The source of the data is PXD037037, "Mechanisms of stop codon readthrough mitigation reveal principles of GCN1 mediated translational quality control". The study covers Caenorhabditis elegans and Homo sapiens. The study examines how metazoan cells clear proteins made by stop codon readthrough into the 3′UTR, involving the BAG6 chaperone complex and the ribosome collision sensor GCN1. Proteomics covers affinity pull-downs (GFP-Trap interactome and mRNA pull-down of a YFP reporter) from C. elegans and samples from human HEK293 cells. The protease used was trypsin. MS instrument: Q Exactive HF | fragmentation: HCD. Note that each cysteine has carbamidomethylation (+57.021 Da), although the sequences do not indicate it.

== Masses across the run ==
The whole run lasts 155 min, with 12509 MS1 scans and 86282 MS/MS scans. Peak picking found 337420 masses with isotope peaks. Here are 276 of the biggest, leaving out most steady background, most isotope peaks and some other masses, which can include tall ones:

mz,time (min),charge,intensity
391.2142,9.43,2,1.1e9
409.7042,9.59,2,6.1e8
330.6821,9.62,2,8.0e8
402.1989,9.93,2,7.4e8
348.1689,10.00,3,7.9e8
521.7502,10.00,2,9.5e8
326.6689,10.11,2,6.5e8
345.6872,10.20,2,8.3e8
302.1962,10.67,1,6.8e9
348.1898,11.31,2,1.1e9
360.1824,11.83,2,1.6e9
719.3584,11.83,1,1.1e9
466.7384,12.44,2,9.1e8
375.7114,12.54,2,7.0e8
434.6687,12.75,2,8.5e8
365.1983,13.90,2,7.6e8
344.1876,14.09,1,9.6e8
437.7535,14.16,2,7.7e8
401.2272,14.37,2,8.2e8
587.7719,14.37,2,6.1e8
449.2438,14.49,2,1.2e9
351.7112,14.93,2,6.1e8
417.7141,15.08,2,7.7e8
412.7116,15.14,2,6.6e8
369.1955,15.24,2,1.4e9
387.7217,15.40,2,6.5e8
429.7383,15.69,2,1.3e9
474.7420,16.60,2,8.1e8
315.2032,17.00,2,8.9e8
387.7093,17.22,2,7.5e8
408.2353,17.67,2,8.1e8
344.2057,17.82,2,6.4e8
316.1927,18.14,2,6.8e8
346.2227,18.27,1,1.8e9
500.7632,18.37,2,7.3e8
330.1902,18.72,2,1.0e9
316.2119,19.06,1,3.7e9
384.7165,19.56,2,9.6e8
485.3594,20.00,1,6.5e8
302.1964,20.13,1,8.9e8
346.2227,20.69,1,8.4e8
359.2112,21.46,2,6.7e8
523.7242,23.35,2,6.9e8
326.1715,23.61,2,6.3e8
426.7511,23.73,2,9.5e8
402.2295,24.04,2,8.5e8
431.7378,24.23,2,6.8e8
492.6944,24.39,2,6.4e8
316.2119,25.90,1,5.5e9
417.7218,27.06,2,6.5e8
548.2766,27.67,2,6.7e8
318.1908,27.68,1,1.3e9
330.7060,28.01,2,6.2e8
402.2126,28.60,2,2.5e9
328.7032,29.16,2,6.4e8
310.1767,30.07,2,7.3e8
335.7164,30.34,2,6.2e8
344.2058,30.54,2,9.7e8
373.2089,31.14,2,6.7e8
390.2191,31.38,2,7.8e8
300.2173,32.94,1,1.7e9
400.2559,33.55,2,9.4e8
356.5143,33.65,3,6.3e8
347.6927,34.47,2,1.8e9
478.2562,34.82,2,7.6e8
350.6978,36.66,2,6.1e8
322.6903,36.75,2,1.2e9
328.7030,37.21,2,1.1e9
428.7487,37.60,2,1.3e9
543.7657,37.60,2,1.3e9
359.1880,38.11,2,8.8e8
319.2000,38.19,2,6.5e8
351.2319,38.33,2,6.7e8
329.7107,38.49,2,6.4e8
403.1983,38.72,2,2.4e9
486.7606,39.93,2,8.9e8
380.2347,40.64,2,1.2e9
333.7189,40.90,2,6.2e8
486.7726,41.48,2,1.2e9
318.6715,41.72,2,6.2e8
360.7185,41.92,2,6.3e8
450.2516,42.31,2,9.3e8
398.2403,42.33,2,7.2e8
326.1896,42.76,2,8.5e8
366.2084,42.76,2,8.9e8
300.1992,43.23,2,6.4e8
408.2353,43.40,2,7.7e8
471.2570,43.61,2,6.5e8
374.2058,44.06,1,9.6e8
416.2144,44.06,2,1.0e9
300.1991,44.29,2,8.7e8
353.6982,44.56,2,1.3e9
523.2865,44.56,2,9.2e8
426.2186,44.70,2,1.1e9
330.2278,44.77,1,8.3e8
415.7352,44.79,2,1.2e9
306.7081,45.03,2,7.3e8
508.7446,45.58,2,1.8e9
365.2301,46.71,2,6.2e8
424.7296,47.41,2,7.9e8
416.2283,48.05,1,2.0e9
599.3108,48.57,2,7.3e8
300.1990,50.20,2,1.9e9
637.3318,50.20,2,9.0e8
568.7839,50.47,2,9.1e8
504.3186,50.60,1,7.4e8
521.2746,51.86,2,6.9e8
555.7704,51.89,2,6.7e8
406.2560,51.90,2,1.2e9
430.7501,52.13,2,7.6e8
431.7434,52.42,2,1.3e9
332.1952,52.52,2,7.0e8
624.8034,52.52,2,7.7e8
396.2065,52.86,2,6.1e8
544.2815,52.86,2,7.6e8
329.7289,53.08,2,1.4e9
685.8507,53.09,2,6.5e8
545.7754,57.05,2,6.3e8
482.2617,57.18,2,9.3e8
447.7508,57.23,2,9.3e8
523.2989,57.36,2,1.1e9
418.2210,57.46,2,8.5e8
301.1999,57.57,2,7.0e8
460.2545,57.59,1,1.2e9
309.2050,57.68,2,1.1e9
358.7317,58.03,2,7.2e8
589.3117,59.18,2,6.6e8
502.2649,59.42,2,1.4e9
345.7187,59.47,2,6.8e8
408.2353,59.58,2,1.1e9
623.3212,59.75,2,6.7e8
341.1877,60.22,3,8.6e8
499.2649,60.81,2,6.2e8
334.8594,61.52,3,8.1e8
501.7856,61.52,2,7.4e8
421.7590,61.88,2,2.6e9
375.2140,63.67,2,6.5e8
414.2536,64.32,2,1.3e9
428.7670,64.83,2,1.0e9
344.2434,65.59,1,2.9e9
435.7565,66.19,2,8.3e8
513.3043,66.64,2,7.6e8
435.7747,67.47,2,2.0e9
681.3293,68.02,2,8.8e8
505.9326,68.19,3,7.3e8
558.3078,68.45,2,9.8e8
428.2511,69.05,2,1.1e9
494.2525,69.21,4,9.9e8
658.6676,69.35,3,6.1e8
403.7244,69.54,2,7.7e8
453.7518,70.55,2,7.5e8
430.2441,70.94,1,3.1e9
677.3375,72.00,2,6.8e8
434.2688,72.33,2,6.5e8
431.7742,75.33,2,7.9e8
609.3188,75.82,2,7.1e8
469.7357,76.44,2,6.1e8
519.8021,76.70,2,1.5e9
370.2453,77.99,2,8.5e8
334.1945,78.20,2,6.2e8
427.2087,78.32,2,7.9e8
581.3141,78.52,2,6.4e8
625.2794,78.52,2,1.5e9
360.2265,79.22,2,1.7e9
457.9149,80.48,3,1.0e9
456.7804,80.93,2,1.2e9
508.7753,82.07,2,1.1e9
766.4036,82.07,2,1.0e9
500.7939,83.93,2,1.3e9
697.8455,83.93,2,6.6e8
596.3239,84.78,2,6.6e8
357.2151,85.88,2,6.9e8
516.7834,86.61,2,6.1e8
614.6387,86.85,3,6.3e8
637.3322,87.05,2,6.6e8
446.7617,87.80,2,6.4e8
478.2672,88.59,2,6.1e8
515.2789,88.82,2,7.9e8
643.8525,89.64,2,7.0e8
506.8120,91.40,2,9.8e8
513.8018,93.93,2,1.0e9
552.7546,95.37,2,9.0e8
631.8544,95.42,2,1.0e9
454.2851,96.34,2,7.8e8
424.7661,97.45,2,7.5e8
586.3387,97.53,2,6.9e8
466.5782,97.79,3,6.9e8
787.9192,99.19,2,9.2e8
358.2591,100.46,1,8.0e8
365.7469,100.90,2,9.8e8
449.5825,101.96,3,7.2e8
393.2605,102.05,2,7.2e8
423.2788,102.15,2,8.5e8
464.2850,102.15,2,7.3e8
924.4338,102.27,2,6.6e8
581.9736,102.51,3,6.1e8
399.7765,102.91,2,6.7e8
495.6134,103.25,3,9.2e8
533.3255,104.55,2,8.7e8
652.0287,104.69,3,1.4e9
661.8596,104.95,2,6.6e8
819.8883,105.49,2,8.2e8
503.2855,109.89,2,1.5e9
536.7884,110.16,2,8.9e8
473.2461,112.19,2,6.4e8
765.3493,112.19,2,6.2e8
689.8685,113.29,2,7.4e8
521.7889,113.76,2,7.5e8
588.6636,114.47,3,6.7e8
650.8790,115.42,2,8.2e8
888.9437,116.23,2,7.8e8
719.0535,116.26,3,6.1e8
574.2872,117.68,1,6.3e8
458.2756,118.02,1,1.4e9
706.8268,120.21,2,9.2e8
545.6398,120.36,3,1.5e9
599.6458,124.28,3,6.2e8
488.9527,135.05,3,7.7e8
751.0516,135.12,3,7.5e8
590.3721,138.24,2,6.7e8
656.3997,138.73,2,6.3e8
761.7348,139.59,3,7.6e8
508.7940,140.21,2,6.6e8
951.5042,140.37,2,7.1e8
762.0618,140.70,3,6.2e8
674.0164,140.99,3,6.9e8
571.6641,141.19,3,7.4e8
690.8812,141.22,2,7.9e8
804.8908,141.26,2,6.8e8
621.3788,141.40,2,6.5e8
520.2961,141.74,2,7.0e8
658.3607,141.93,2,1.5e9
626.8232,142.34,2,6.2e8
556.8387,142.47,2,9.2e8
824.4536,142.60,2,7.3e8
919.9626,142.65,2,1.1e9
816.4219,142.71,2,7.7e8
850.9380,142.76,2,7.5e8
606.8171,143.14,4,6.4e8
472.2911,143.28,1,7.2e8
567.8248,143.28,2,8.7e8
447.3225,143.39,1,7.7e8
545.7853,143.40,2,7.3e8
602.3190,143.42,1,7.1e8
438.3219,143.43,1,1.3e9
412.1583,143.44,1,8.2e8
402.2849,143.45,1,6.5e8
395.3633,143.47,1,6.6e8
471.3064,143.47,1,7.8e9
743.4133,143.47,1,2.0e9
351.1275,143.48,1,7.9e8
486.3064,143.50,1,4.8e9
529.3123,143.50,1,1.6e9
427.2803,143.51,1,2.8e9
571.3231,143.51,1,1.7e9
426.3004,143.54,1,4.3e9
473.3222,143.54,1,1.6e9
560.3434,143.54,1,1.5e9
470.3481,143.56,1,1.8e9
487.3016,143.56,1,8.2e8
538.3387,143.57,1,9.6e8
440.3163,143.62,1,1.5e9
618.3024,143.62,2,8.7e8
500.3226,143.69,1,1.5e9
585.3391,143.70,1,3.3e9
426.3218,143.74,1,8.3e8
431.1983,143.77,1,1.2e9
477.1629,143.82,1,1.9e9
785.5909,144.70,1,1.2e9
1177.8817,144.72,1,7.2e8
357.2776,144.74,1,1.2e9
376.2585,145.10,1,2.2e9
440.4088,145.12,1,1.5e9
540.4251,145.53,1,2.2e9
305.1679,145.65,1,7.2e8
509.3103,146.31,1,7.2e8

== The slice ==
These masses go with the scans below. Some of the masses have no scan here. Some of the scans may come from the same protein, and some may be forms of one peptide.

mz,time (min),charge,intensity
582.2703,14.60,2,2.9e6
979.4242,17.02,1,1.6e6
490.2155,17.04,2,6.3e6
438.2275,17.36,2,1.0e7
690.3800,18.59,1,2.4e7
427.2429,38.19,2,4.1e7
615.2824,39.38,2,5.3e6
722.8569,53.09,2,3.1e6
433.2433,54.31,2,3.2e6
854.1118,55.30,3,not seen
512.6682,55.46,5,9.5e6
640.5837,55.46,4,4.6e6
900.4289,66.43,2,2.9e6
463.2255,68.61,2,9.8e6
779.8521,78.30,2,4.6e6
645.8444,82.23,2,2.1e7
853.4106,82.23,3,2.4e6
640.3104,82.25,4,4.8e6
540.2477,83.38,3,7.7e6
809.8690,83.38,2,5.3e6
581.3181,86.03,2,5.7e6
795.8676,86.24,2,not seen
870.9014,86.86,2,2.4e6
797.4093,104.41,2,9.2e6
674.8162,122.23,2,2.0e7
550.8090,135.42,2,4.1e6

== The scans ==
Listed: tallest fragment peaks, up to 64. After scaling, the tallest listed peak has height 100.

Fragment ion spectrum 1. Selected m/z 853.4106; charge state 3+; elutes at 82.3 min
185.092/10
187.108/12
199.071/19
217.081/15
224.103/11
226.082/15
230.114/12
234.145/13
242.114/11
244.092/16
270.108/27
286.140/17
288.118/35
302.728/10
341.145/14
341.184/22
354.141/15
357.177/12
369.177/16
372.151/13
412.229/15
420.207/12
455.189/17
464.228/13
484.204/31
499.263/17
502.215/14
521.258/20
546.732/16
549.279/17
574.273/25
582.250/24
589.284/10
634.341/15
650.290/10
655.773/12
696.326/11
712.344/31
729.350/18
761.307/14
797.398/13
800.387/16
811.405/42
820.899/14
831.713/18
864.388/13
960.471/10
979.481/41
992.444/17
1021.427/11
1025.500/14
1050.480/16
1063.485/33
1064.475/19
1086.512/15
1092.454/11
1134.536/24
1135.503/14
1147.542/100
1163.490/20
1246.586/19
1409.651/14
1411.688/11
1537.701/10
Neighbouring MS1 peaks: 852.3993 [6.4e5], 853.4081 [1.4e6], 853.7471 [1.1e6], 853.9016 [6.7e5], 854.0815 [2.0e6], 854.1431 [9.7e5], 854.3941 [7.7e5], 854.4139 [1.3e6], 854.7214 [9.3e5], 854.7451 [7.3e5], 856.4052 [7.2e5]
Assigned peaks: 412.23 y3+; 499.26 y4+; 729.35 y6+; 800.39 y7+; 1050.48 y9+; 1147.54 y10+; 574.27 y10++; 1246.59 y11+; 1409.65 y12+; 1537.70 y13+; 979.48 y17++; 1086.51 y19++; 217.08 b2+; 288.12 b3+; 502.22 b5+; 797.40 b8+; 1411.69 b13+; 696.33 y12-H2O++; 199.07 b2-H2O+; 270.11 b3-H2O+; 369.18 b4-H2O+; 484.20 b5-H2O+; 185.09 internal-PS; 187.11 internal-VS; 286.14 internal-AVD; 354.14 internal-ESH; 455.19 internal-TESH; 549.28 internal-PVSHQ; 712.34 internal-PVSHQY
Putative peptide: ESAVDVPVSHQYVPSYATESHQK
Assignment confidence: 99%
Next best: none in contention

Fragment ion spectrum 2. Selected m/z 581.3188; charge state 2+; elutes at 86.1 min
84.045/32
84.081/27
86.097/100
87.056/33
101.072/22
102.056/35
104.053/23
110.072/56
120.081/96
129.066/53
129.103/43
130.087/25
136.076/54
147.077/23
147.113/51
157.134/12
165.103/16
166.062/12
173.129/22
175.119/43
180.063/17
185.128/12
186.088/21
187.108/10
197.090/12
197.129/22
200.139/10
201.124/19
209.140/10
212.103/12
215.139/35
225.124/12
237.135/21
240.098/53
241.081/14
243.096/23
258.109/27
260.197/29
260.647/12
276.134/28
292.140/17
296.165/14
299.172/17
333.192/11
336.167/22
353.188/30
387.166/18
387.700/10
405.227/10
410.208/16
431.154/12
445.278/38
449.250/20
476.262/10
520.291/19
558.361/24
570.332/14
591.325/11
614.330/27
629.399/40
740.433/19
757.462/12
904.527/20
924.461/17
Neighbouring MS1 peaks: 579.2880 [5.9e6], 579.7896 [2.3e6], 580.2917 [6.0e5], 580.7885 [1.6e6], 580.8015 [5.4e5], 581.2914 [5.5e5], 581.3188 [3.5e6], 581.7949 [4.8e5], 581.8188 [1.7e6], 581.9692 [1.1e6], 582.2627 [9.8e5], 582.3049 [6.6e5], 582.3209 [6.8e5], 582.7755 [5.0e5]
Assigned peaks: 147.11 y1+; 260.20 y2+; 445.28 y4+; 558.36 y5+; 629.40 y6+; 757.46 y7+; 904.53 y8+; 258.11 b2+; 129.10 y1-H2O+; 130.09 y1-NH3+; 740.43 y7-NH3+; 240.10 b2-H2O+; 241.08 b2-NH3+; 387.17 b3-H2O+; 102.06 a1+; 299.17 internal-LGQ; 84.05 imm(E-H2O); 84.08 imm(K-NH3); 86.10 imm(L/I); 101.07 imm(Q); 120.08 imm(F)
Putative peptide: EQFQALGQLK
Assignment confidence: 99%
Next best: none in contention

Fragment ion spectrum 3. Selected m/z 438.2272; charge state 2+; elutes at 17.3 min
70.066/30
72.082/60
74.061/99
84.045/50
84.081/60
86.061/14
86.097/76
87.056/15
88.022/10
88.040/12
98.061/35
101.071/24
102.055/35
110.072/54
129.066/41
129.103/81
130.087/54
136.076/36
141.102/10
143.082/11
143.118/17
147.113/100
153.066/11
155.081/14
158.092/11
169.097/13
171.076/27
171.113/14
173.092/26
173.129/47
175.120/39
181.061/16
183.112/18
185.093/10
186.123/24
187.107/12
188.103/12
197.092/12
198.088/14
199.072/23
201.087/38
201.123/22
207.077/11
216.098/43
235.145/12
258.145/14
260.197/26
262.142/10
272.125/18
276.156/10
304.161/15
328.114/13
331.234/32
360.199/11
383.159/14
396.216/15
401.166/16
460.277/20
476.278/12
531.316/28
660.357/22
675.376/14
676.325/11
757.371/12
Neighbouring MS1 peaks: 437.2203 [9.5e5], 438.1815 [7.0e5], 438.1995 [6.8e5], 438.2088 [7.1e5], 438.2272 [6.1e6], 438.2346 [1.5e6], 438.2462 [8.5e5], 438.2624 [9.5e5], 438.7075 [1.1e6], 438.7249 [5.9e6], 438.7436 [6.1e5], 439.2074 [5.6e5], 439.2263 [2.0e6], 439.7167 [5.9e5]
Assigned peaks: 147.11 y1+; 260.20 y2+; 331.23 y3+; 460.28 y4+; 531.32 y5+; 660.36 y6+; 216.10 b2+; 129.10 y1-H2O+; 130.09 y1-NH3+; 757.37 y7-NH3+; 198.09 b2-H2O+; 199.07 b2-NH3+; 328.11 b3-NH3+; 74.06 a1+; 188.10 a2+; 272.13 internal-AEA; 401.17 internal-EAEA; 84.05 imm(E-H2O); 84.08 imm(K-NH3); 86.10 imm(L/I); 87.06 imm(N); 102.06 imm(E)
Putative peptide: TNEAEAIK
Assignment confidence: 99%
Next best: none in contention

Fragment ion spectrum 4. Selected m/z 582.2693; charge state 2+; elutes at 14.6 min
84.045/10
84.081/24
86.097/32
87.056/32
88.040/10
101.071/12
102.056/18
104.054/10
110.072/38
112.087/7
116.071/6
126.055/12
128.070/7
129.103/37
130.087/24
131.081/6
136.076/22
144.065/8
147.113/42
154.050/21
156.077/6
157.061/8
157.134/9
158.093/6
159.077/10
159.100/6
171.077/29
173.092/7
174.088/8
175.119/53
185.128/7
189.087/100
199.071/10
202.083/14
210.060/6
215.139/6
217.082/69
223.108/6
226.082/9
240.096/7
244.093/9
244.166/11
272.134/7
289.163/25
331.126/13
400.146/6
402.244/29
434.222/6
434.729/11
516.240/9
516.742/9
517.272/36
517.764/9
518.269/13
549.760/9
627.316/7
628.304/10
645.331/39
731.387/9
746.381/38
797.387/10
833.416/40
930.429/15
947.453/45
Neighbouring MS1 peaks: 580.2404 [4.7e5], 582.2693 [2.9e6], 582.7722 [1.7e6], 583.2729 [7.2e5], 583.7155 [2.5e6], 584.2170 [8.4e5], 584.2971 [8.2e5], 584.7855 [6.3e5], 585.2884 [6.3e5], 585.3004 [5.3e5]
Assigned peaks: 175.12 y1+; 289.16 y2+; 402.24 y3+; 517.27 y4+; 645.33 y5+; 746.38 y6+; 833.42 y7+; 947.45 y8+; 217.08 b2+; 331.13 b3+; 158.09 y1-NH3+; 272.13 y2-NH3+; 627.32 y5-H2O+; 628.30 y5-NH3+; 930.43 y8-NH3+; 199.07 b2-H2O+; 400.15 b4-H2O+; 189.09 a2+; 174.09 internal-NS-CO; 202.08 internal-NS; 226.08 internal-EN-H2O; 244.09 internal-EN; 84.05 imm(E-H2O); 86.10 imm(L/I); 87.06 imm(N); 88.04 imm(D); 101.07 imm(Q); 102.06 imm(E); 112.09 imm(R-NH3)
Putative peptide: SENSTQDINR
Assignment confidence: 99%
Next best: none in contention

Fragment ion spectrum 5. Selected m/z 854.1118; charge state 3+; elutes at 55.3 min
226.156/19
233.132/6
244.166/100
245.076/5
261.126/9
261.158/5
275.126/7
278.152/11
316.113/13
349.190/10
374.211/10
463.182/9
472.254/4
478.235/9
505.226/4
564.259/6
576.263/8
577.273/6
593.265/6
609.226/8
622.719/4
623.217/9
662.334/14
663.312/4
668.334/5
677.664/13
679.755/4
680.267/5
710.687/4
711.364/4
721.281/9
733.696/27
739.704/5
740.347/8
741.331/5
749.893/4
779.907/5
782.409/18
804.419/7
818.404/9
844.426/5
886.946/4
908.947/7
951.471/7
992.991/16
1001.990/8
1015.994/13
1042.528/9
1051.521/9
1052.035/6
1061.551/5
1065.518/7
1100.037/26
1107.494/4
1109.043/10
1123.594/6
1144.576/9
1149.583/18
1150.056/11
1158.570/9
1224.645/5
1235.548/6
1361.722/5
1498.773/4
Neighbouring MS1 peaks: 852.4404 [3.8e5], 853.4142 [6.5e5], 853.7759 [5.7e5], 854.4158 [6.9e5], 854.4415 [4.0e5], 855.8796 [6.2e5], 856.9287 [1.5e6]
Assigned peaks: 244.17 y2+; 1061.55 y9+; 668.33 y11++; 782.41 y20+++; 472.25 b4+; 1123.59 b10+; 1224.65 b11+; 1361.72 b12+; 1498.77 b13+; 749.89 b13++; 886.95 b15++; 951.47 b16++; 1015.99 b17++; 1065.52 b18++; 1109.04 b19++; 1158.57 b20++; 226.16 y2-H2O+; 1100.04 b19-H2O++; 1149.58 b20-H2O++; 1150.06 b20-NH3++
Putative peptide: VDTRPVINVETHHHHEEVSVPK selected as M+1
Assignment confidence: 99%
Next best: none in contention

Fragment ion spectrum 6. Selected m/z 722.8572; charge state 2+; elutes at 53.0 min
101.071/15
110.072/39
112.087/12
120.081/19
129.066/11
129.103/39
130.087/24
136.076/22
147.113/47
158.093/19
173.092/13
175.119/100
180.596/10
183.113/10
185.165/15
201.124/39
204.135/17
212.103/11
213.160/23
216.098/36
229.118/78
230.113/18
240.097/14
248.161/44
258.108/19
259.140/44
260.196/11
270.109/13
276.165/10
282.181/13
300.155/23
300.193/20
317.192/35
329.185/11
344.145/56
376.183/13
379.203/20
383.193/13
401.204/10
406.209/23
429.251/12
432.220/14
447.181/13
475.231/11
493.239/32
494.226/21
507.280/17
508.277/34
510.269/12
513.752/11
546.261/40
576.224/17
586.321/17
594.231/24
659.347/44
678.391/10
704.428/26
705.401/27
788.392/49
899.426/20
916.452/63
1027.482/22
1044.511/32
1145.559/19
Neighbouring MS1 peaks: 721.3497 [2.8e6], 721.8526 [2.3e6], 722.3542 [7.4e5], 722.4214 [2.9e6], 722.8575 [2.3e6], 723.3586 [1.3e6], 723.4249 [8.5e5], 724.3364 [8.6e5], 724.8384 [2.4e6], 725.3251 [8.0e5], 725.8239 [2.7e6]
Assigned peaks: 175.12 y1+; 317.19 y3+; 432.22 y4+; 546.26 y5+; 659.35 y6+; 788.39 y7+; 916.45 y8+; 1044.51 y9+; 1145.56 y10+; 229.12 b2+; 300.16 b3+; 401.20 b4+; 158.09 y1-NH3+; 899.43 y8-NH3+; 1027.48 y9-NH3+; 513.75 y9-H2O++; 383.19 b4-H2O+; 201.12 a2+; 258.11 internal-DAA; 101.07 imm(Q); 112.09 imm(R-NH3)
Putative peptide: LDATQQEINDAAR
Assignment confidence: 99%
Next best: none in contention

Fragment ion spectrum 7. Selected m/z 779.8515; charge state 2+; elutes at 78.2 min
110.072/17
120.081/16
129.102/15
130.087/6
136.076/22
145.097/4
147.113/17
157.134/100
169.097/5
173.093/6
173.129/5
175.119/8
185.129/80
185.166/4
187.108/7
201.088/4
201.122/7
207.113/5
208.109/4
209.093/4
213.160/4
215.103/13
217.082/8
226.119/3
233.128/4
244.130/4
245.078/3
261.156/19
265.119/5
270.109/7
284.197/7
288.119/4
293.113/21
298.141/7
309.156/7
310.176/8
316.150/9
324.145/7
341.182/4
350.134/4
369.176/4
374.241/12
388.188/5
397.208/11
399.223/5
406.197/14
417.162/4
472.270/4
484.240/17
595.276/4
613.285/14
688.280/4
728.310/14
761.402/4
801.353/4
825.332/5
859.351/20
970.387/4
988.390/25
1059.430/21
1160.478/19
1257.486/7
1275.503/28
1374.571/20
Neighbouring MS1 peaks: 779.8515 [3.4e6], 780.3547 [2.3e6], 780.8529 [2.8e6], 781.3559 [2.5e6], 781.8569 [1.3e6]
Assigned peaks: 147.11 y1+; 310.18 y2+; 397.21 y3+; 484.24 y4+; 613.29 y5+; 728.31 y6+; 859.35 y7+; 988.39 y8+; 1059.43 y9+; 1160.48 y10+; 1275.50 y11+; 1374.57 y12+; 185.13 b2+; 284.20 b3+; 399.22 b4+; 129.10 y1-H2O+; 130.09 y1-NH3+; 595.28 y5-H2O+; 970.39 y8-H2O+; 1257.49 y11-H2O+; 157.13 a2+; 145.10 internal-TA-CO; 173.09 internal-TA; 185.17 internal-IV-CO; 187.11 internal-VD-CO; 201.09 internal-AE; 213.16 internal-IV; 215.10 internal-VD; 217.08 internal-DT; 245.08 internal-DE; 270.11 internal-DTA-H2O; 288.12 internal-DTA; 298.14 internal-VDT-H2O; 316.15 internal-VDT; 417.16 internal-DTAE; 136.08 imm(Y)
Putative peptide: AIVDTAEMDESSYK
Assignment confidence: 99%
Next best: none in contention

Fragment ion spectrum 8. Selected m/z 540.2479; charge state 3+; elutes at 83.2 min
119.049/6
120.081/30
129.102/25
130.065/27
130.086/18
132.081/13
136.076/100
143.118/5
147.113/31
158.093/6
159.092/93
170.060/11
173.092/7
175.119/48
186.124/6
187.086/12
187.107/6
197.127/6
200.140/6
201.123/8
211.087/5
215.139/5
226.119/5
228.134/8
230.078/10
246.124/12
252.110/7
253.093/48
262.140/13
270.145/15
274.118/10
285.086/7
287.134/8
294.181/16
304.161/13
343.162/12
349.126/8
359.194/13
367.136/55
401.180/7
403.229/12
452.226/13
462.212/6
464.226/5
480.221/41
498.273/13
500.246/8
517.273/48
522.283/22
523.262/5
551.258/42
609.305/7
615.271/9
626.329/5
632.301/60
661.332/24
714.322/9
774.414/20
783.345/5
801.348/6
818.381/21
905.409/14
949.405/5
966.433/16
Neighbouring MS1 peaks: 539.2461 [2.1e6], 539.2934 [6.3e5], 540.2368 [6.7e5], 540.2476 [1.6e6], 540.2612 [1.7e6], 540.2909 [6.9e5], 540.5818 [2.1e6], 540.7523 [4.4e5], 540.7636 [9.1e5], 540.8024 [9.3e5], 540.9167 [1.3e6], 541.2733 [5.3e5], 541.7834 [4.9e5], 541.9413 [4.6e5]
Assigned peaks: 175.12 y1+; 304.16 y2+; 403.23 y3+; 517.27 y4+; 632.30 y5+; 818.38 y6+; 905.41 y7+; 253.09 b2+; 367.14 b3+; 480.22 b4+; 551.26 b5+; 714.32 b6+; 801.35 b7+; 401.18 b7++; 158.09 y1-NH3+; 287.13 y2-NH3+; 500.25 y4-NH3+; 615.27 y5-NH3+; 349.13 b3-H2O+; 462.21 b4-H2O+; 783.35 b7-H2O+; 452.23 a4+; 523.26 a5+; 200.14 internal-NI-CO; 228.13 internal-NI; 230.08 internal-DN; 246.12 internal-SW-CO; 252.11 internal-HN; 274.12 internal-SW; 343.16 internal-NVE; 136.08 imm(Y); 159.09 imm(W)
Putative peptide: DHNIAYSWDNVER
Assignment confidence: 99%
Next best: none in contention

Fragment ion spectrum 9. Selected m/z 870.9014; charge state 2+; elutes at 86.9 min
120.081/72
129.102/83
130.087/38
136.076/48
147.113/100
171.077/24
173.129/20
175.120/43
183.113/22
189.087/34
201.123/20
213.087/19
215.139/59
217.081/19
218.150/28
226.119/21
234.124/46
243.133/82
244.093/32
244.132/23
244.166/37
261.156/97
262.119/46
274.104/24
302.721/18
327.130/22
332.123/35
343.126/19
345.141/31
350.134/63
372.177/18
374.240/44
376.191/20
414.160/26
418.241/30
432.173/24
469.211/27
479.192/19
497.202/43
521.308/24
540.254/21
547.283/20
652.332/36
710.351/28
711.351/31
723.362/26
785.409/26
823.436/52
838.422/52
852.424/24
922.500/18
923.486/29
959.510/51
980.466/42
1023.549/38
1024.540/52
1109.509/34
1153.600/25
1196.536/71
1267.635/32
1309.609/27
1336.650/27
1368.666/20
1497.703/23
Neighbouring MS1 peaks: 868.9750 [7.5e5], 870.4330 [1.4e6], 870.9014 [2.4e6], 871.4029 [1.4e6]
Assigned peaks: 147.11 y1+; 652.33 y6+; 723.36 y7+; 852.42 y8+; 980.47 y10+; 1109.51 y11+; 1196.54 y12+; 1309.61 y13+; 189.09 b2+; 432.17 b5+; 129.10 y1-H2O+; 130.09 y1-NH3+; 171.08 b2-H2O+; 343.13 b4-H2O+; 414.16 b5-H2O+; 244.09 internal-GDA; 274.10 internal-TGD; 345.14 internal-TGDA; 350.13 internal-YDA; 136.08 imm(Y)
Putative peptide: STGDALSEGAEAGYDAVK
Assignment confidence: 99%
Next best: none in contention

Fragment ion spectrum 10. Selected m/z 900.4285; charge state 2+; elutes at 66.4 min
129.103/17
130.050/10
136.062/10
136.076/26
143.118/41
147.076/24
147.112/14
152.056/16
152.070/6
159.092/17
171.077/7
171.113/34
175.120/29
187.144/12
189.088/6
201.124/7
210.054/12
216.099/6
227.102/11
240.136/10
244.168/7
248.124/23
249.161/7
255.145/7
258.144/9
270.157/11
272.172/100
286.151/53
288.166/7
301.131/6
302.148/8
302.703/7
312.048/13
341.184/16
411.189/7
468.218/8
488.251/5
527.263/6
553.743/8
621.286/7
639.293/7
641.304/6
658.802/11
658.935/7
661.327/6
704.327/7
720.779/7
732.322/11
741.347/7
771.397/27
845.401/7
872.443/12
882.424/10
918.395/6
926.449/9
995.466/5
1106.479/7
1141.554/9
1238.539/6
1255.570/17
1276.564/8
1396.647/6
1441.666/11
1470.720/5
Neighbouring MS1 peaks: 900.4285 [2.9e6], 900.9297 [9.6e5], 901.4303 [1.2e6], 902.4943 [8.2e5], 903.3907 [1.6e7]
Assigned peaks: 147.08 y1+; 248.12 y2+; 411.19 y3+; 661.33 y5+; 926.45 y8+; 1141.55 y10+; 1255.57 y11+; 1441.67 y12+; 171.11 b2+; 258.14 b3+; 1276.56 b12+; 130.05 y1-NH3+; 1238.54 y11-NH3+; 240.14 b3-H2O+; 341.18 b4-H2O+; 527.26 b5-H2O+; 641.30 b6-H2O+; 143.12 a2+; 488.25 internal-ISTW; 136.08 imm(Y); 159.09 imm(W)
Putative peptide: GISTWNSQGHAHIYTQ
Assignment confidence: 99%
Next best: none in contention

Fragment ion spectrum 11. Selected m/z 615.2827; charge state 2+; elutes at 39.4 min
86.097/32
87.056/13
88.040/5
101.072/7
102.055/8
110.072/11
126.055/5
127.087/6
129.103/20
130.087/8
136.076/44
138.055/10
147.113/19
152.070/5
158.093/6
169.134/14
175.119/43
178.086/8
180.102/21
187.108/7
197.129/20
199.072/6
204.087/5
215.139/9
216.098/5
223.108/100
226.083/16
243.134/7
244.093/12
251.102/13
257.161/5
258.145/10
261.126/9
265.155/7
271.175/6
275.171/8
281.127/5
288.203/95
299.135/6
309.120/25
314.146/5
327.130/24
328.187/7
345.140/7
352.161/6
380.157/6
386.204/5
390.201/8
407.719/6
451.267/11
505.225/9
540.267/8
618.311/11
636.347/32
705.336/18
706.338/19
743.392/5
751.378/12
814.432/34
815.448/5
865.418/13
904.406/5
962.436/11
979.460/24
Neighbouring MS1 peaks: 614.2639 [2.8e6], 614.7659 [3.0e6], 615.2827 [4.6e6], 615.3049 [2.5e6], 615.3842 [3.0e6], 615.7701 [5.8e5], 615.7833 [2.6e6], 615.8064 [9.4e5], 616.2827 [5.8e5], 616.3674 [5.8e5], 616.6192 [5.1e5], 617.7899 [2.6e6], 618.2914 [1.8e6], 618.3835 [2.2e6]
Assigned peaks: 175.12 y1+; 288.20 y2+; 451.27 y3+; 636.35 y5+; 751.38 y6+; 865.42 y7+; 979.46 y8+; 251.10 b2+; 158.09 y1-NH3+; 271.18 y2-NH3+; 962.44 y8-NH3+; 223.11 a2+; 86.10 imm(L/I); 87.06 imm(N); 88.04 imm(D); 101.07 imm(Q); 136.08 imm(Y)
Putative peptide: SYNNDGQYIR
Assignment confidence: 99%
Next best: none in contention
Likely also present: ENTAPVIDDQK/2 at m/z 615.31, with 147.11 y1+; 244.09 b2+; 275.17 y2+; 345.14 b3+; 390.20 y3+; 505.23 y4+; 618.31 y5+; 814.43 y7+

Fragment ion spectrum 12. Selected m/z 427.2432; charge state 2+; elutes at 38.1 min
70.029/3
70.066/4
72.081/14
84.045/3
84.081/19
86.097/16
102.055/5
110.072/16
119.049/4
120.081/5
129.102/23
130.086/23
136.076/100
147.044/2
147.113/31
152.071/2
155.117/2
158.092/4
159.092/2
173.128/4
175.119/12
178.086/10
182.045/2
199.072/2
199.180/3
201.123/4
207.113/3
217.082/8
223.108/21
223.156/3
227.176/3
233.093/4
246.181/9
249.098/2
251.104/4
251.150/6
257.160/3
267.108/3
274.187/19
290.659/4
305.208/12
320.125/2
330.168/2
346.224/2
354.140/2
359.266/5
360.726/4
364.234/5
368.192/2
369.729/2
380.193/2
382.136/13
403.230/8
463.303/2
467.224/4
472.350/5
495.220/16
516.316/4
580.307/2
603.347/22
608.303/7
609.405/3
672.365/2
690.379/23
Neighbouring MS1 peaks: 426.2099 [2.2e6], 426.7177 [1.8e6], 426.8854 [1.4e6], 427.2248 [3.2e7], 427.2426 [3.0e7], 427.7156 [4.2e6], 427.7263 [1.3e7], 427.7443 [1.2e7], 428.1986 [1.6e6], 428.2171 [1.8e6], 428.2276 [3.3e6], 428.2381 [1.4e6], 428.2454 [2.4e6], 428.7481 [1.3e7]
Assigned peaks: 147.11 y1+; 246.18 y2+; 359.27 y3+; 495.22 b4+; 608.30 b5+; 129.10 y1-H2O+; 130.09 y1-NH3+; 102.06 a1+; 330.17 a3+; 467.22 a4+; 580.31 a5+; 72.08 imm(V); 84.05 imm(E-H2O); 84.08 imm(K-NH3); 86.10 imm(L/I); 110.07 imm(H)
Putative peptide: ELDHLVK
Assignment confidence: 70%
Next best: none in contention

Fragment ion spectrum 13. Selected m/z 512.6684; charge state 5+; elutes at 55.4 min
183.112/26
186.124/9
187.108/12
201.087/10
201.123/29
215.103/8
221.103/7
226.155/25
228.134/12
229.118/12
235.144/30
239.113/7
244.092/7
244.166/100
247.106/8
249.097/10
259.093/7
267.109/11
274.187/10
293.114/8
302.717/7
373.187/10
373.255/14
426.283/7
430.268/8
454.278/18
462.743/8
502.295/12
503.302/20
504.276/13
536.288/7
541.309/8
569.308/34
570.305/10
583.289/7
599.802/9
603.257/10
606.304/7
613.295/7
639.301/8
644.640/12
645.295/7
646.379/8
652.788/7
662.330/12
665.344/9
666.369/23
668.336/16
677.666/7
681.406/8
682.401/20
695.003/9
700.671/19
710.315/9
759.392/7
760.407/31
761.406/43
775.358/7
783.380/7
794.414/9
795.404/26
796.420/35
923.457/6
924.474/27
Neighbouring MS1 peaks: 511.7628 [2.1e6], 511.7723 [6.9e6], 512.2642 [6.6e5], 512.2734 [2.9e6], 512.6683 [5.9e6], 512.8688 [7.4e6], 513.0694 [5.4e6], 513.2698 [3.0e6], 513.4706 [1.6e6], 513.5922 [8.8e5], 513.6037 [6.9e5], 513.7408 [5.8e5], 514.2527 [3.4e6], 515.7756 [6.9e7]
Assigned peaks: 244.17 y2+; 430.27 y4+; 924.47 y8+; 462.74 y8++; 599.80 y10++; 668.34 y11++; 783.38 y13++; 215.10 b2+; 569.31 b5+; 677.67 b17+++; 226.16 y2-H2O+; 187.11 a2+; 541.31 a5+; 373.19 internal-DTR; 454.28 internal-TRPV
Putative peptide: VDTRPVINVETHHHHEEVSVPK
Assignment confidence: 90%
Next best: none in contention

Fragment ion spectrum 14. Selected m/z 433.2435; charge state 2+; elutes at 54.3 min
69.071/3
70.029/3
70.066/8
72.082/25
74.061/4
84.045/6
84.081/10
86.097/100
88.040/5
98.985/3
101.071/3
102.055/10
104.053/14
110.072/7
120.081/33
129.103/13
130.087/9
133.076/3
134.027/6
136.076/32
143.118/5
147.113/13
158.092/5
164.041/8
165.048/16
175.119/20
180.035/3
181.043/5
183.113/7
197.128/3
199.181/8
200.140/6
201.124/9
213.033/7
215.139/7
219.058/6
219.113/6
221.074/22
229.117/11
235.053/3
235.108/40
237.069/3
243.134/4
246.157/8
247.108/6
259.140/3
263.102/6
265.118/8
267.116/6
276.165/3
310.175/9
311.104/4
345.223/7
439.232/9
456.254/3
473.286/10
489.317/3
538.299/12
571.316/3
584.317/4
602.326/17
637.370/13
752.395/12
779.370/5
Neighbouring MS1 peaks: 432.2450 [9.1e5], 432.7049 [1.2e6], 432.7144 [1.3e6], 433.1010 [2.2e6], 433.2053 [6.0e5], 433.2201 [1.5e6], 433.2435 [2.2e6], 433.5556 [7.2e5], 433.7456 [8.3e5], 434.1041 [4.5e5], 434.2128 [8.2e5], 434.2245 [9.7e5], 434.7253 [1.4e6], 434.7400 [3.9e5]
Assigned peaks: 175.12 y1+; 276.17 y2+; 439.23 y3+; 538.30 y4+; 637.37 y5+; 752.40 y6+; 229.12 b2+; 158.09 y1-NH3+; 259.14 y2-NH3+; 310.18 b3-H2O+; 201.12 a2+; 72.08 imm(V); 74.06 imm(T); 86.10 imm(L/I); 88.04 imm(D); 136.08 imm(Y)
Putative peptide: IDVVYTR
Assignment confidence: 99%
Next best: none in contention

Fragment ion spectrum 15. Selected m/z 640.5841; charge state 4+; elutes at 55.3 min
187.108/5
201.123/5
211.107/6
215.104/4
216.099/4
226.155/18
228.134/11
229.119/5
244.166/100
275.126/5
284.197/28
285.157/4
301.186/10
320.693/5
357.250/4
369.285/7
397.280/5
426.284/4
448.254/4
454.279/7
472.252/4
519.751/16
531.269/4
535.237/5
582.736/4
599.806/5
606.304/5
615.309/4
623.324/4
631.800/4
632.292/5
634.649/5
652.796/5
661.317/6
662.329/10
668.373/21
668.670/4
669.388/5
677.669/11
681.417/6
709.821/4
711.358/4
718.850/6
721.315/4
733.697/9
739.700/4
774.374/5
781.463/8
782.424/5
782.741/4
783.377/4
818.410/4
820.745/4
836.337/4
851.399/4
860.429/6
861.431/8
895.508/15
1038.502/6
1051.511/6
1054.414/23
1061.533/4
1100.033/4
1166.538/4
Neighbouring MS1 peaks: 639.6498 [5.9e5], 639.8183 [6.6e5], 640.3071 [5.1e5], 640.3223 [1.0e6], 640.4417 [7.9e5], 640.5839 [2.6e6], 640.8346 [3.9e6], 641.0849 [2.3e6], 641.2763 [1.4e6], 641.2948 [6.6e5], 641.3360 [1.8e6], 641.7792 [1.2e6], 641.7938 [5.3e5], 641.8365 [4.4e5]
The same neutral mass as scan 13, in a different charge state and at about the same time. Shared peaks include that scan's b2+, b17+++, y2+, y10++ and y13++.
Assigned peaks: 244.17 y2+; 1061.53 y9+; 531.27 y9++; 599.81 y10++; 718.85 y12++; 783.38 y13++; 782.42 y20+++; 820.75 y21+++; 215.10 b2+; 472.25 b4+; 285.16 b5++; 668.37 b6+; 781.46 b7+; 895.51 b8+; 448.25 b8++; 818.41 b14++; 634.65 b16+++; 677.67 b17+++; 739.70 b19+++; 226.16 y2-H2O+; 320.69 y6-H2O++; 774.37 y13-H2O++; 1100.03 b19-H2O++; 187.11 a2+; 201.12 internal-VE-CO; 211.11 internal-VE-H2O; 229.12 internal-VE; 275.13 internal-HH; 454.28 internal-TRPV
Putative peptide: VDTRPVINVETHHHHEEVSVPK
Assignment confidence: 99%
Next best: none in contention
Likely also present: VQSMDWSEDGK/2 at m/z 641.28, with 228.13 b2+; 535.24 y5+; 721.32 y6+; 836.34 y7+; 1054.41 y9+

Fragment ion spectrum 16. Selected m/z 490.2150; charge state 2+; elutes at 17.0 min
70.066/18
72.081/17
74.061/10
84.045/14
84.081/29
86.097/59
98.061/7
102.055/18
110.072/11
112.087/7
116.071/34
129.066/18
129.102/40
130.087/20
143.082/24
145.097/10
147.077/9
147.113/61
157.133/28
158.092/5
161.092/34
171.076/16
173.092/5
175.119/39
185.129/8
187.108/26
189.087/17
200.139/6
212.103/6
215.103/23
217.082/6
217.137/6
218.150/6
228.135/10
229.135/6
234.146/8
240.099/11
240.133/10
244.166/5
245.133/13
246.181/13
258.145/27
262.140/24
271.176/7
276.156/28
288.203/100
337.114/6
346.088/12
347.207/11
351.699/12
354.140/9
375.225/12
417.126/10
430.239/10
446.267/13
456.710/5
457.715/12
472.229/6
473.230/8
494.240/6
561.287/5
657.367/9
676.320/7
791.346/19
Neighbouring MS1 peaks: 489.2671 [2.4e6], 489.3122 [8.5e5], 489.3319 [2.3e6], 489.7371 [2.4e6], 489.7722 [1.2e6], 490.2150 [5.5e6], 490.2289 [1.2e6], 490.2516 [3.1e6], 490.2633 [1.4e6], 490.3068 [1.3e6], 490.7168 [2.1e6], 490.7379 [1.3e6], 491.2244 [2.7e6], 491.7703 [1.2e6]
Assigned peaks: 147.11 y1+; 262.14 y2+; 375.23 y3+; 446.27 y4+; 561.29 y5+; 676.32 y6+; 791.35 y7+; 189.09 b2+; 129.10 y1-H2O+; 130.09 y1-NH3+; 171.08 b2-H2O+; 161.09 a2+; 346.09 internal-DDD; 417.13 internal-DDDA; 74.06 imm(T); 84.08 imm(K-NH3); 86.10 imm(L/I)
Putative peptide: STDDDALDK
Assignment confidence: 99%
Next best: none in contention

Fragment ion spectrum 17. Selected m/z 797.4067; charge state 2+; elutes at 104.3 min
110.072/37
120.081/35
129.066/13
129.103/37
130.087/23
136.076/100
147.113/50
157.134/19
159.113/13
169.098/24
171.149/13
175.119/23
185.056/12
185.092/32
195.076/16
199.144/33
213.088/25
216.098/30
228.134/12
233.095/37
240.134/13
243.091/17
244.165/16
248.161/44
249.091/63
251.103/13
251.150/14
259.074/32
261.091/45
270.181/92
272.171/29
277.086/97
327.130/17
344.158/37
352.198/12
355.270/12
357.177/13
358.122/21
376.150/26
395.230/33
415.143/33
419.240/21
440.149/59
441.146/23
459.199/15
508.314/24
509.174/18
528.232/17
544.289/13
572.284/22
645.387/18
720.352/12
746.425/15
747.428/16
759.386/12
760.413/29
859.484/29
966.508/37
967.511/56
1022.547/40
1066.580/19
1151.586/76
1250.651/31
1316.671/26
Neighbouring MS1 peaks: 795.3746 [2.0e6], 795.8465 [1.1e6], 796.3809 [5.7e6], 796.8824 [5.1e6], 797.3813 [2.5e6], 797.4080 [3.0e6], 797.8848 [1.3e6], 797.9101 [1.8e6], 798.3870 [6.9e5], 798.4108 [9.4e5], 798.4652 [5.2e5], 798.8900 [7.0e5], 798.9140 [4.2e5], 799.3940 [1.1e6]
Assigned peaks: 175.12 y1+; 272.17 y2+; 419.24 y3+; 760.41 y6+; 859.48 y7+; 1022.55 y8+; 1151.59 y9+; 1250.65 y10+; 216.10 b2+; 344.16 b3+; 327.13 b3-NH3+; 357.18 internal-QVE; 120.08 imm(F); 136.08 imm(Y)
Putative peptide: TNQVEYVNQVFPR
Assignment confidence: 99%
Next best: none in contention

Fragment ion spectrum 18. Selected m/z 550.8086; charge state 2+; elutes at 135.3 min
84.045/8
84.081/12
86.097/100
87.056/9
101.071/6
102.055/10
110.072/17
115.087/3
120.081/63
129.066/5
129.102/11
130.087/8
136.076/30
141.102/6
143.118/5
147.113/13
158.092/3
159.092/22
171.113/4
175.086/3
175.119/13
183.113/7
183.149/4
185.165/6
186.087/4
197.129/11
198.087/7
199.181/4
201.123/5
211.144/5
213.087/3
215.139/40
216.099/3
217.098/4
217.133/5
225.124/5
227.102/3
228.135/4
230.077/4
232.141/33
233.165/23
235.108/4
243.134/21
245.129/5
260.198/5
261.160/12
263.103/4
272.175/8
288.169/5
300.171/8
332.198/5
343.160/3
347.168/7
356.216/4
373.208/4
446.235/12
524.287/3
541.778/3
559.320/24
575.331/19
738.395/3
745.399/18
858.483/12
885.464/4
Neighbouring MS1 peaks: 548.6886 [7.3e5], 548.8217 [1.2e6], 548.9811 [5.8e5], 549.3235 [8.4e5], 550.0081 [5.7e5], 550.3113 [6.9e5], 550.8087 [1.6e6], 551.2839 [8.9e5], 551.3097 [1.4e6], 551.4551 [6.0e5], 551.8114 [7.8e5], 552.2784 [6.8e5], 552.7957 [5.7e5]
Assigned peaks: 175.12 y1+; 232.14 y2+; 347.17 y3+; 446.24 y4+; 559.32 y5+; 745.40 y6+; 858.48 y7+; 243.13 b2+; 356.22 b3+; 158.09 y1-NH3+; 225.12 b2-H2O+; 524.29 b4-H2O+; 102.06 a1+; 215.14 a2+; 272.18 internal-LW-CO; 300.17 internal-LW; 84.05 imm(E-H2O); 86.10 imm(L/I); 159.09 imm(W)
Putative peptide: EILWLVDGR
Assignment confidence: 99%
Next best: none in contention

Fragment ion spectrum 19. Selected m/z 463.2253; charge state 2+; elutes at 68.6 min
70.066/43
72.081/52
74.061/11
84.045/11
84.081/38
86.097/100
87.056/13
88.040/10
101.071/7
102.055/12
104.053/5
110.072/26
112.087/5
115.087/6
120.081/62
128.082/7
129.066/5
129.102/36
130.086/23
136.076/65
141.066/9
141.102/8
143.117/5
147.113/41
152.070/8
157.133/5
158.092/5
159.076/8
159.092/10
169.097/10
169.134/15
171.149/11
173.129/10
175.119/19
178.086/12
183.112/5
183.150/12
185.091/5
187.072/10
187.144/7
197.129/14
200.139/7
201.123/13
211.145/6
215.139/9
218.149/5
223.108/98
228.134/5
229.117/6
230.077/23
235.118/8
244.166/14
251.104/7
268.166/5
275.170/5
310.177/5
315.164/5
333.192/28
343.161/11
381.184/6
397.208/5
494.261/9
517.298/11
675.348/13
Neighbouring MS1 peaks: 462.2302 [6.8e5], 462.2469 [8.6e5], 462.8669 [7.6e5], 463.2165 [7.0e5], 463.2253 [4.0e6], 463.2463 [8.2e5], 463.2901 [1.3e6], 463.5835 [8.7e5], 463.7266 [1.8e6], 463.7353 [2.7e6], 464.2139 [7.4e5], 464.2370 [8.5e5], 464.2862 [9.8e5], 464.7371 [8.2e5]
Assigned peaks: 147.11 y1+; 333.19 y2+; 675.35 y5+; 251.10 b2+; 129.10 y1-H2O+; 130.09 y1-NH3+; 223.11 a2+; 343.16 internal-DNI; 84.08 imm(K-NH3); 86.10 imm(L/I); 87.06 imm(N); 88.04 imm(D); 136.08 imm(Y); 159.09 imm(W)
Putative peptide: SYDNIWK
Assignment confidence: 75%
Next best: none in contention

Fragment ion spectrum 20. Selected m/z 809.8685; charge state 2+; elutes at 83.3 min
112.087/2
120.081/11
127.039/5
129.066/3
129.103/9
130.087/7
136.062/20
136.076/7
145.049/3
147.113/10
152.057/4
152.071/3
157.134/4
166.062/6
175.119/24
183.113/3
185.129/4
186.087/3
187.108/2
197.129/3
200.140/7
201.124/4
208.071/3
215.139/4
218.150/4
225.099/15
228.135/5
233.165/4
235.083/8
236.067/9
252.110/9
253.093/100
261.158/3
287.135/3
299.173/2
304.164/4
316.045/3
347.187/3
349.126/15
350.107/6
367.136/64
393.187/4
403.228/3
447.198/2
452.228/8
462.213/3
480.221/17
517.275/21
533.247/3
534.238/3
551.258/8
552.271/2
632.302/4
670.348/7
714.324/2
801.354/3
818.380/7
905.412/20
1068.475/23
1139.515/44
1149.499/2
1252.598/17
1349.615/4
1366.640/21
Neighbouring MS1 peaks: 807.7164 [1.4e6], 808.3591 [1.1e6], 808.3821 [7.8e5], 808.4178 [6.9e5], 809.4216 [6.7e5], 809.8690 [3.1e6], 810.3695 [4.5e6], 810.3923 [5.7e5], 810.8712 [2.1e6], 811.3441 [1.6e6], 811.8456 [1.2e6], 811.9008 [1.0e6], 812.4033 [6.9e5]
Same neutral mass as scan 8, in a different charge state and at about the same time. Recurring here: that scan's b7+, y1+, y2+, y3+, y4+, y5+, y6+ and y7+.
Assigned peaks: 175.12 y1+; 304.16 y2+; 403.23 y3+; 517.28 y4+; 632.30 y5+; 818.38 y6+; 905.41 y7+; 1068.48 y8+; 1139.52 y9+; 1252.60 y10+; 1366.64 y11+; 253.09 b2+; 367.14 b3+; 480.22 b4+; 551.26 b5+; 714.32 b6+; 801.35 b7+; 287.14 y2-NH3+; 1349.62 y11-NH3+; 235.08 b2-H2O+; 349.13 b3-H2O+; 350.11 b3-NH3+; 462.21 b4-H2O+; 533.25 b5-H2O+; 225.10 a2+; 452.23 a4+; 157.13 internal-IA-CO; 185.13 internal-IA; 200.14 internal-NI-CO; 228.14 internal-NI; 252.11 internal-HN; 299.17 internal-NIA; 112.09 imm(R-NH3); 136.08 imm(Y)
Putative peptide: DHNIAYSWDNVER
Assignment confidence: 99%
Next best: none in contention

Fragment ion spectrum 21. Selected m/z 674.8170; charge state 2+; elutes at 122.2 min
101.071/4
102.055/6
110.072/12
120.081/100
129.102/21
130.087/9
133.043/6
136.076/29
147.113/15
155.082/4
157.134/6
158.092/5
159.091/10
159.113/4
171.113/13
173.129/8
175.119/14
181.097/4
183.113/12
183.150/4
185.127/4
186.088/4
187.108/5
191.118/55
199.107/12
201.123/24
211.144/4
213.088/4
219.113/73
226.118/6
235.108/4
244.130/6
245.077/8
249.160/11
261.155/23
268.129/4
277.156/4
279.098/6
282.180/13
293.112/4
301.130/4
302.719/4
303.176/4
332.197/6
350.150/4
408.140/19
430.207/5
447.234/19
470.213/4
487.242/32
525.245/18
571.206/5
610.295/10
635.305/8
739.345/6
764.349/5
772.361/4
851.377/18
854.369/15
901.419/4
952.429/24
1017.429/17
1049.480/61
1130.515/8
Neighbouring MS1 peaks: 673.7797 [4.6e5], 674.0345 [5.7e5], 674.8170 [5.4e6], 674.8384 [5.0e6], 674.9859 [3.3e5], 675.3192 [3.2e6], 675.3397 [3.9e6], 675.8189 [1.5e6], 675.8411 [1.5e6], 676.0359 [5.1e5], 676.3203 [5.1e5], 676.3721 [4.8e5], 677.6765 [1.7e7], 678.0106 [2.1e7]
Assigned peaks: 147.11 y1+; 261.16 y2+; 447.23 y3+; 739.35 y5+; 854.37 y6+; 1017.43 y7+; 1130.52 y8+; 219.11 b2+; 332.20 b3+; 129.10 y1-H2O+; 130.09 y1-NH3+; 244.13 y2-NH3+; 430.21 y3-NH3+; 191.12 a2+; 157.13 internal-AL-CO; 185.13 internal-AL; 245.08 internal-DE; 249.16 internal-LY-CO; 277.16 internal-LY; 279.10 internal-YD; 293.11 internal-EY; 301.13 internal-WN; 350.15 internal-YW; 408.14 internal-YDE; 571.21 internal-YDEY; 102.06 imm(E); 120.08 imm(F); 136.08 imm(Y); 159.09 imm(W)
Putative peptide: FALYDEYWNK
Assignment confidence: 99%
Next best: none in contention

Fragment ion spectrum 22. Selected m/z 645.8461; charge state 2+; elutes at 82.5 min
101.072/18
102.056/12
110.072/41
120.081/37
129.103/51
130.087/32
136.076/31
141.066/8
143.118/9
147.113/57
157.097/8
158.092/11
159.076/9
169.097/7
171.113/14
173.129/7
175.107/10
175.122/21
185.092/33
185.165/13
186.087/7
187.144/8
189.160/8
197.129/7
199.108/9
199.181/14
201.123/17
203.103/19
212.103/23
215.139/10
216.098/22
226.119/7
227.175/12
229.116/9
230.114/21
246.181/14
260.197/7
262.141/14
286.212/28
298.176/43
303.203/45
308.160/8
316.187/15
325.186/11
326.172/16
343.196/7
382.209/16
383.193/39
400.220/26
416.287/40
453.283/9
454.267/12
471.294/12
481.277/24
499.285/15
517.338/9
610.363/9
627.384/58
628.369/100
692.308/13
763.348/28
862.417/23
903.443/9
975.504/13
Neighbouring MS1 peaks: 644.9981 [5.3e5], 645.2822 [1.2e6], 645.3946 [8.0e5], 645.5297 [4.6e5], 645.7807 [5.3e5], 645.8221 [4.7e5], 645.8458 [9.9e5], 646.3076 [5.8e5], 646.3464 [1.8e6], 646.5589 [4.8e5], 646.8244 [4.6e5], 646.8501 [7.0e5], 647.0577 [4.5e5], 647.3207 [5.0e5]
Assigned peaks: 147.11 y1+; 262.14 y2+; 692.31 y6+; 763.35 y7+; 862.42 y8+; 975.50 y9+; 203.10 b2+; 316.19 b3+; 129.10 y1-H2O+; 130.09 y1-NH3+; 343.20 y3-H2O+; 185.09 b2-H2O+; 298.18 b3-H2O+; 175.11 a2+; 102.06 imm(E)
Putative peptide: TTLLVASEDVDK
Assignment confidence: 99%
Next best: none in contention

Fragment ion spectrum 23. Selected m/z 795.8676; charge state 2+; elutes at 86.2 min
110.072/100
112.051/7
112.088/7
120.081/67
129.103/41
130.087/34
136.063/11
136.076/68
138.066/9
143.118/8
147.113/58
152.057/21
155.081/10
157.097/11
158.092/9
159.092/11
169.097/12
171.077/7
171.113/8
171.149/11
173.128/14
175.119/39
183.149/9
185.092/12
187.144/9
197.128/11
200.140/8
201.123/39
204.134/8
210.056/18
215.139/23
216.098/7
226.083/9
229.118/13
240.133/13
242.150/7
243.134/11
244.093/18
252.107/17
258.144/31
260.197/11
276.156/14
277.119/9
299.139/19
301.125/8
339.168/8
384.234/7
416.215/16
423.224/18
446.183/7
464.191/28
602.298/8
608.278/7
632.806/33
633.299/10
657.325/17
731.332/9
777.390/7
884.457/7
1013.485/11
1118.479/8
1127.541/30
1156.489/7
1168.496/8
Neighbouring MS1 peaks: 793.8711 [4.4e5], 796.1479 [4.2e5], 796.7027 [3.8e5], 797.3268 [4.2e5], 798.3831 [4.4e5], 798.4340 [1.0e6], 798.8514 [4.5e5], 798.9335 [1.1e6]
Assigned peaks: 147.11 y1+; 276.16 y2+; 423.22 y3+; 657.33 y5+; 884.46 y7+; 1013.49 y8+; 1127.54 y9+; 632.81 y10++; 464.19 b3+; 1168.50 b9+; 129.10 y1-H2O+; 130.09 y1-NH3+; 258.14 y2-H2O+; 446.18 b3-H2O+; 299.14 a2+; 173.13 internal-IS-CO; 201.12 internal-IS; 216.10 internal-NE-CO; 226.08 internal-NE-H2O; 244.09 internal-NE; 252.11 internal-HN; 277.12 internal-FE; 110.07 imm(H); 120.08 imm(F); 136.08 imm(Y)
Putative peptide: YYHNENISFFEK
Assignment confidence: 99%
Next best: none in contention

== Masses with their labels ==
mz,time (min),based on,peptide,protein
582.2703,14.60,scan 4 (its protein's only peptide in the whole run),SENSTQDINR,ric-8 (rests on one peptide)
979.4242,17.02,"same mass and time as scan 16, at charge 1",STDDDALDK,ufl-1
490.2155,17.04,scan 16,STDDDALDK,ufl-1
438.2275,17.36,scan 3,TNEAEAIK,ubc-13
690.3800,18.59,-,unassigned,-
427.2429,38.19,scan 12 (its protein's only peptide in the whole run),ELDHLVK (uncertain),"orc-4, if the peptide is right (rests on one peptide)"
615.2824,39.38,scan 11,SYNNDGQYIR,cyy-1
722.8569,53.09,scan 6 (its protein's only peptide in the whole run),LDATQQEINDAAR,pgp-10 (rests on one peptide)
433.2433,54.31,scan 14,IDVVYTR,ufl-1
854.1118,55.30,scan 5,VDTRPVINVETHHHHEEVSVPK selected as M+1,nrfl-1
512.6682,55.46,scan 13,VDTRPVINVETHHHHEEVSVPK,nrfl-1
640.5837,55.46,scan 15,VDTRPVINVETHHHHEEVSVPK,nrfl-1
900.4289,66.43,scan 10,GISTWNSQGHAHIYTQ,Uncharacterized protein (O62390)
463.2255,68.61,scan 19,SYDNIWK (uncertain),"fut-3, if the peptide is right"
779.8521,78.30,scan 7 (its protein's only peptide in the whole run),AIVDTAEMDESSYK,Saposin B-type domain-containing protein (A5Z2U9) (rests on one peptide)
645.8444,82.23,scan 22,TTLLVASEDVDK,nrfl-1
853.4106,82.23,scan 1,ESAVDVPVSHQYVPSYATESHQK,nrfl-1
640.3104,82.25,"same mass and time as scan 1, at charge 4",ESAVDVPVSHQYVPSYATESHQK,nrfl-1
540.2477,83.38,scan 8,DHNIAYSWDNVER,nrfl-1
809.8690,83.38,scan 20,DHNIAYSWDNVER,nrfl-1
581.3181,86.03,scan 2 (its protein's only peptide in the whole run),EQFQALGQLK,srlf-30 (rests on one peptide)
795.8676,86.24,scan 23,YYHNENISFFEK,Cation efflux protein cytoplasmic domain-containing protein (Q3V5H6)
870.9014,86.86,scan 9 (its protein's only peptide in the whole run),STGDALSEGAEAGYDAVK,dur-1 (rests on one peptide)
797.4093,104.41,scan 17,TNQVEYVNQVFPR,a variant or close relative of cyy-1
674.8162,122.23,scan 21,FALYDEYWNK,Uncharacterized protein (O62390)
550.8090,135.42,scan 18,EILWLVDGR,Uncharacterized protein (O62390)

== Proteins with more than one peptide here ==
- Scans 1, 5, 8, 13, 15, 20 and 22: 4 peptides of Na(+)/H(+) exchange regulatory cofactor-like protein nrfl-1 (nrfl-1, G5EDM4). These scans cover residues 217-228, 232-266 and 368-390 of its 467 residues.
- Scans 10, 18 and 21: 3 peptides of Uncharacterized protein (CELE_W01F3.2, O62390). These scans cover residues 178-186, 237-246 and 266-281 of its 307 residues.
- Scans 11 and 17: 2 peptides of Cyclin-Y (cyy-1, P34624) or of its close relatives.
- Scans 14 and 16: 2 peptides of E3 UFM1-protein ligase 1 homolog (ufl-1, Q17750). These scans cover residues 44-50 and 599-607 of its 735 residues.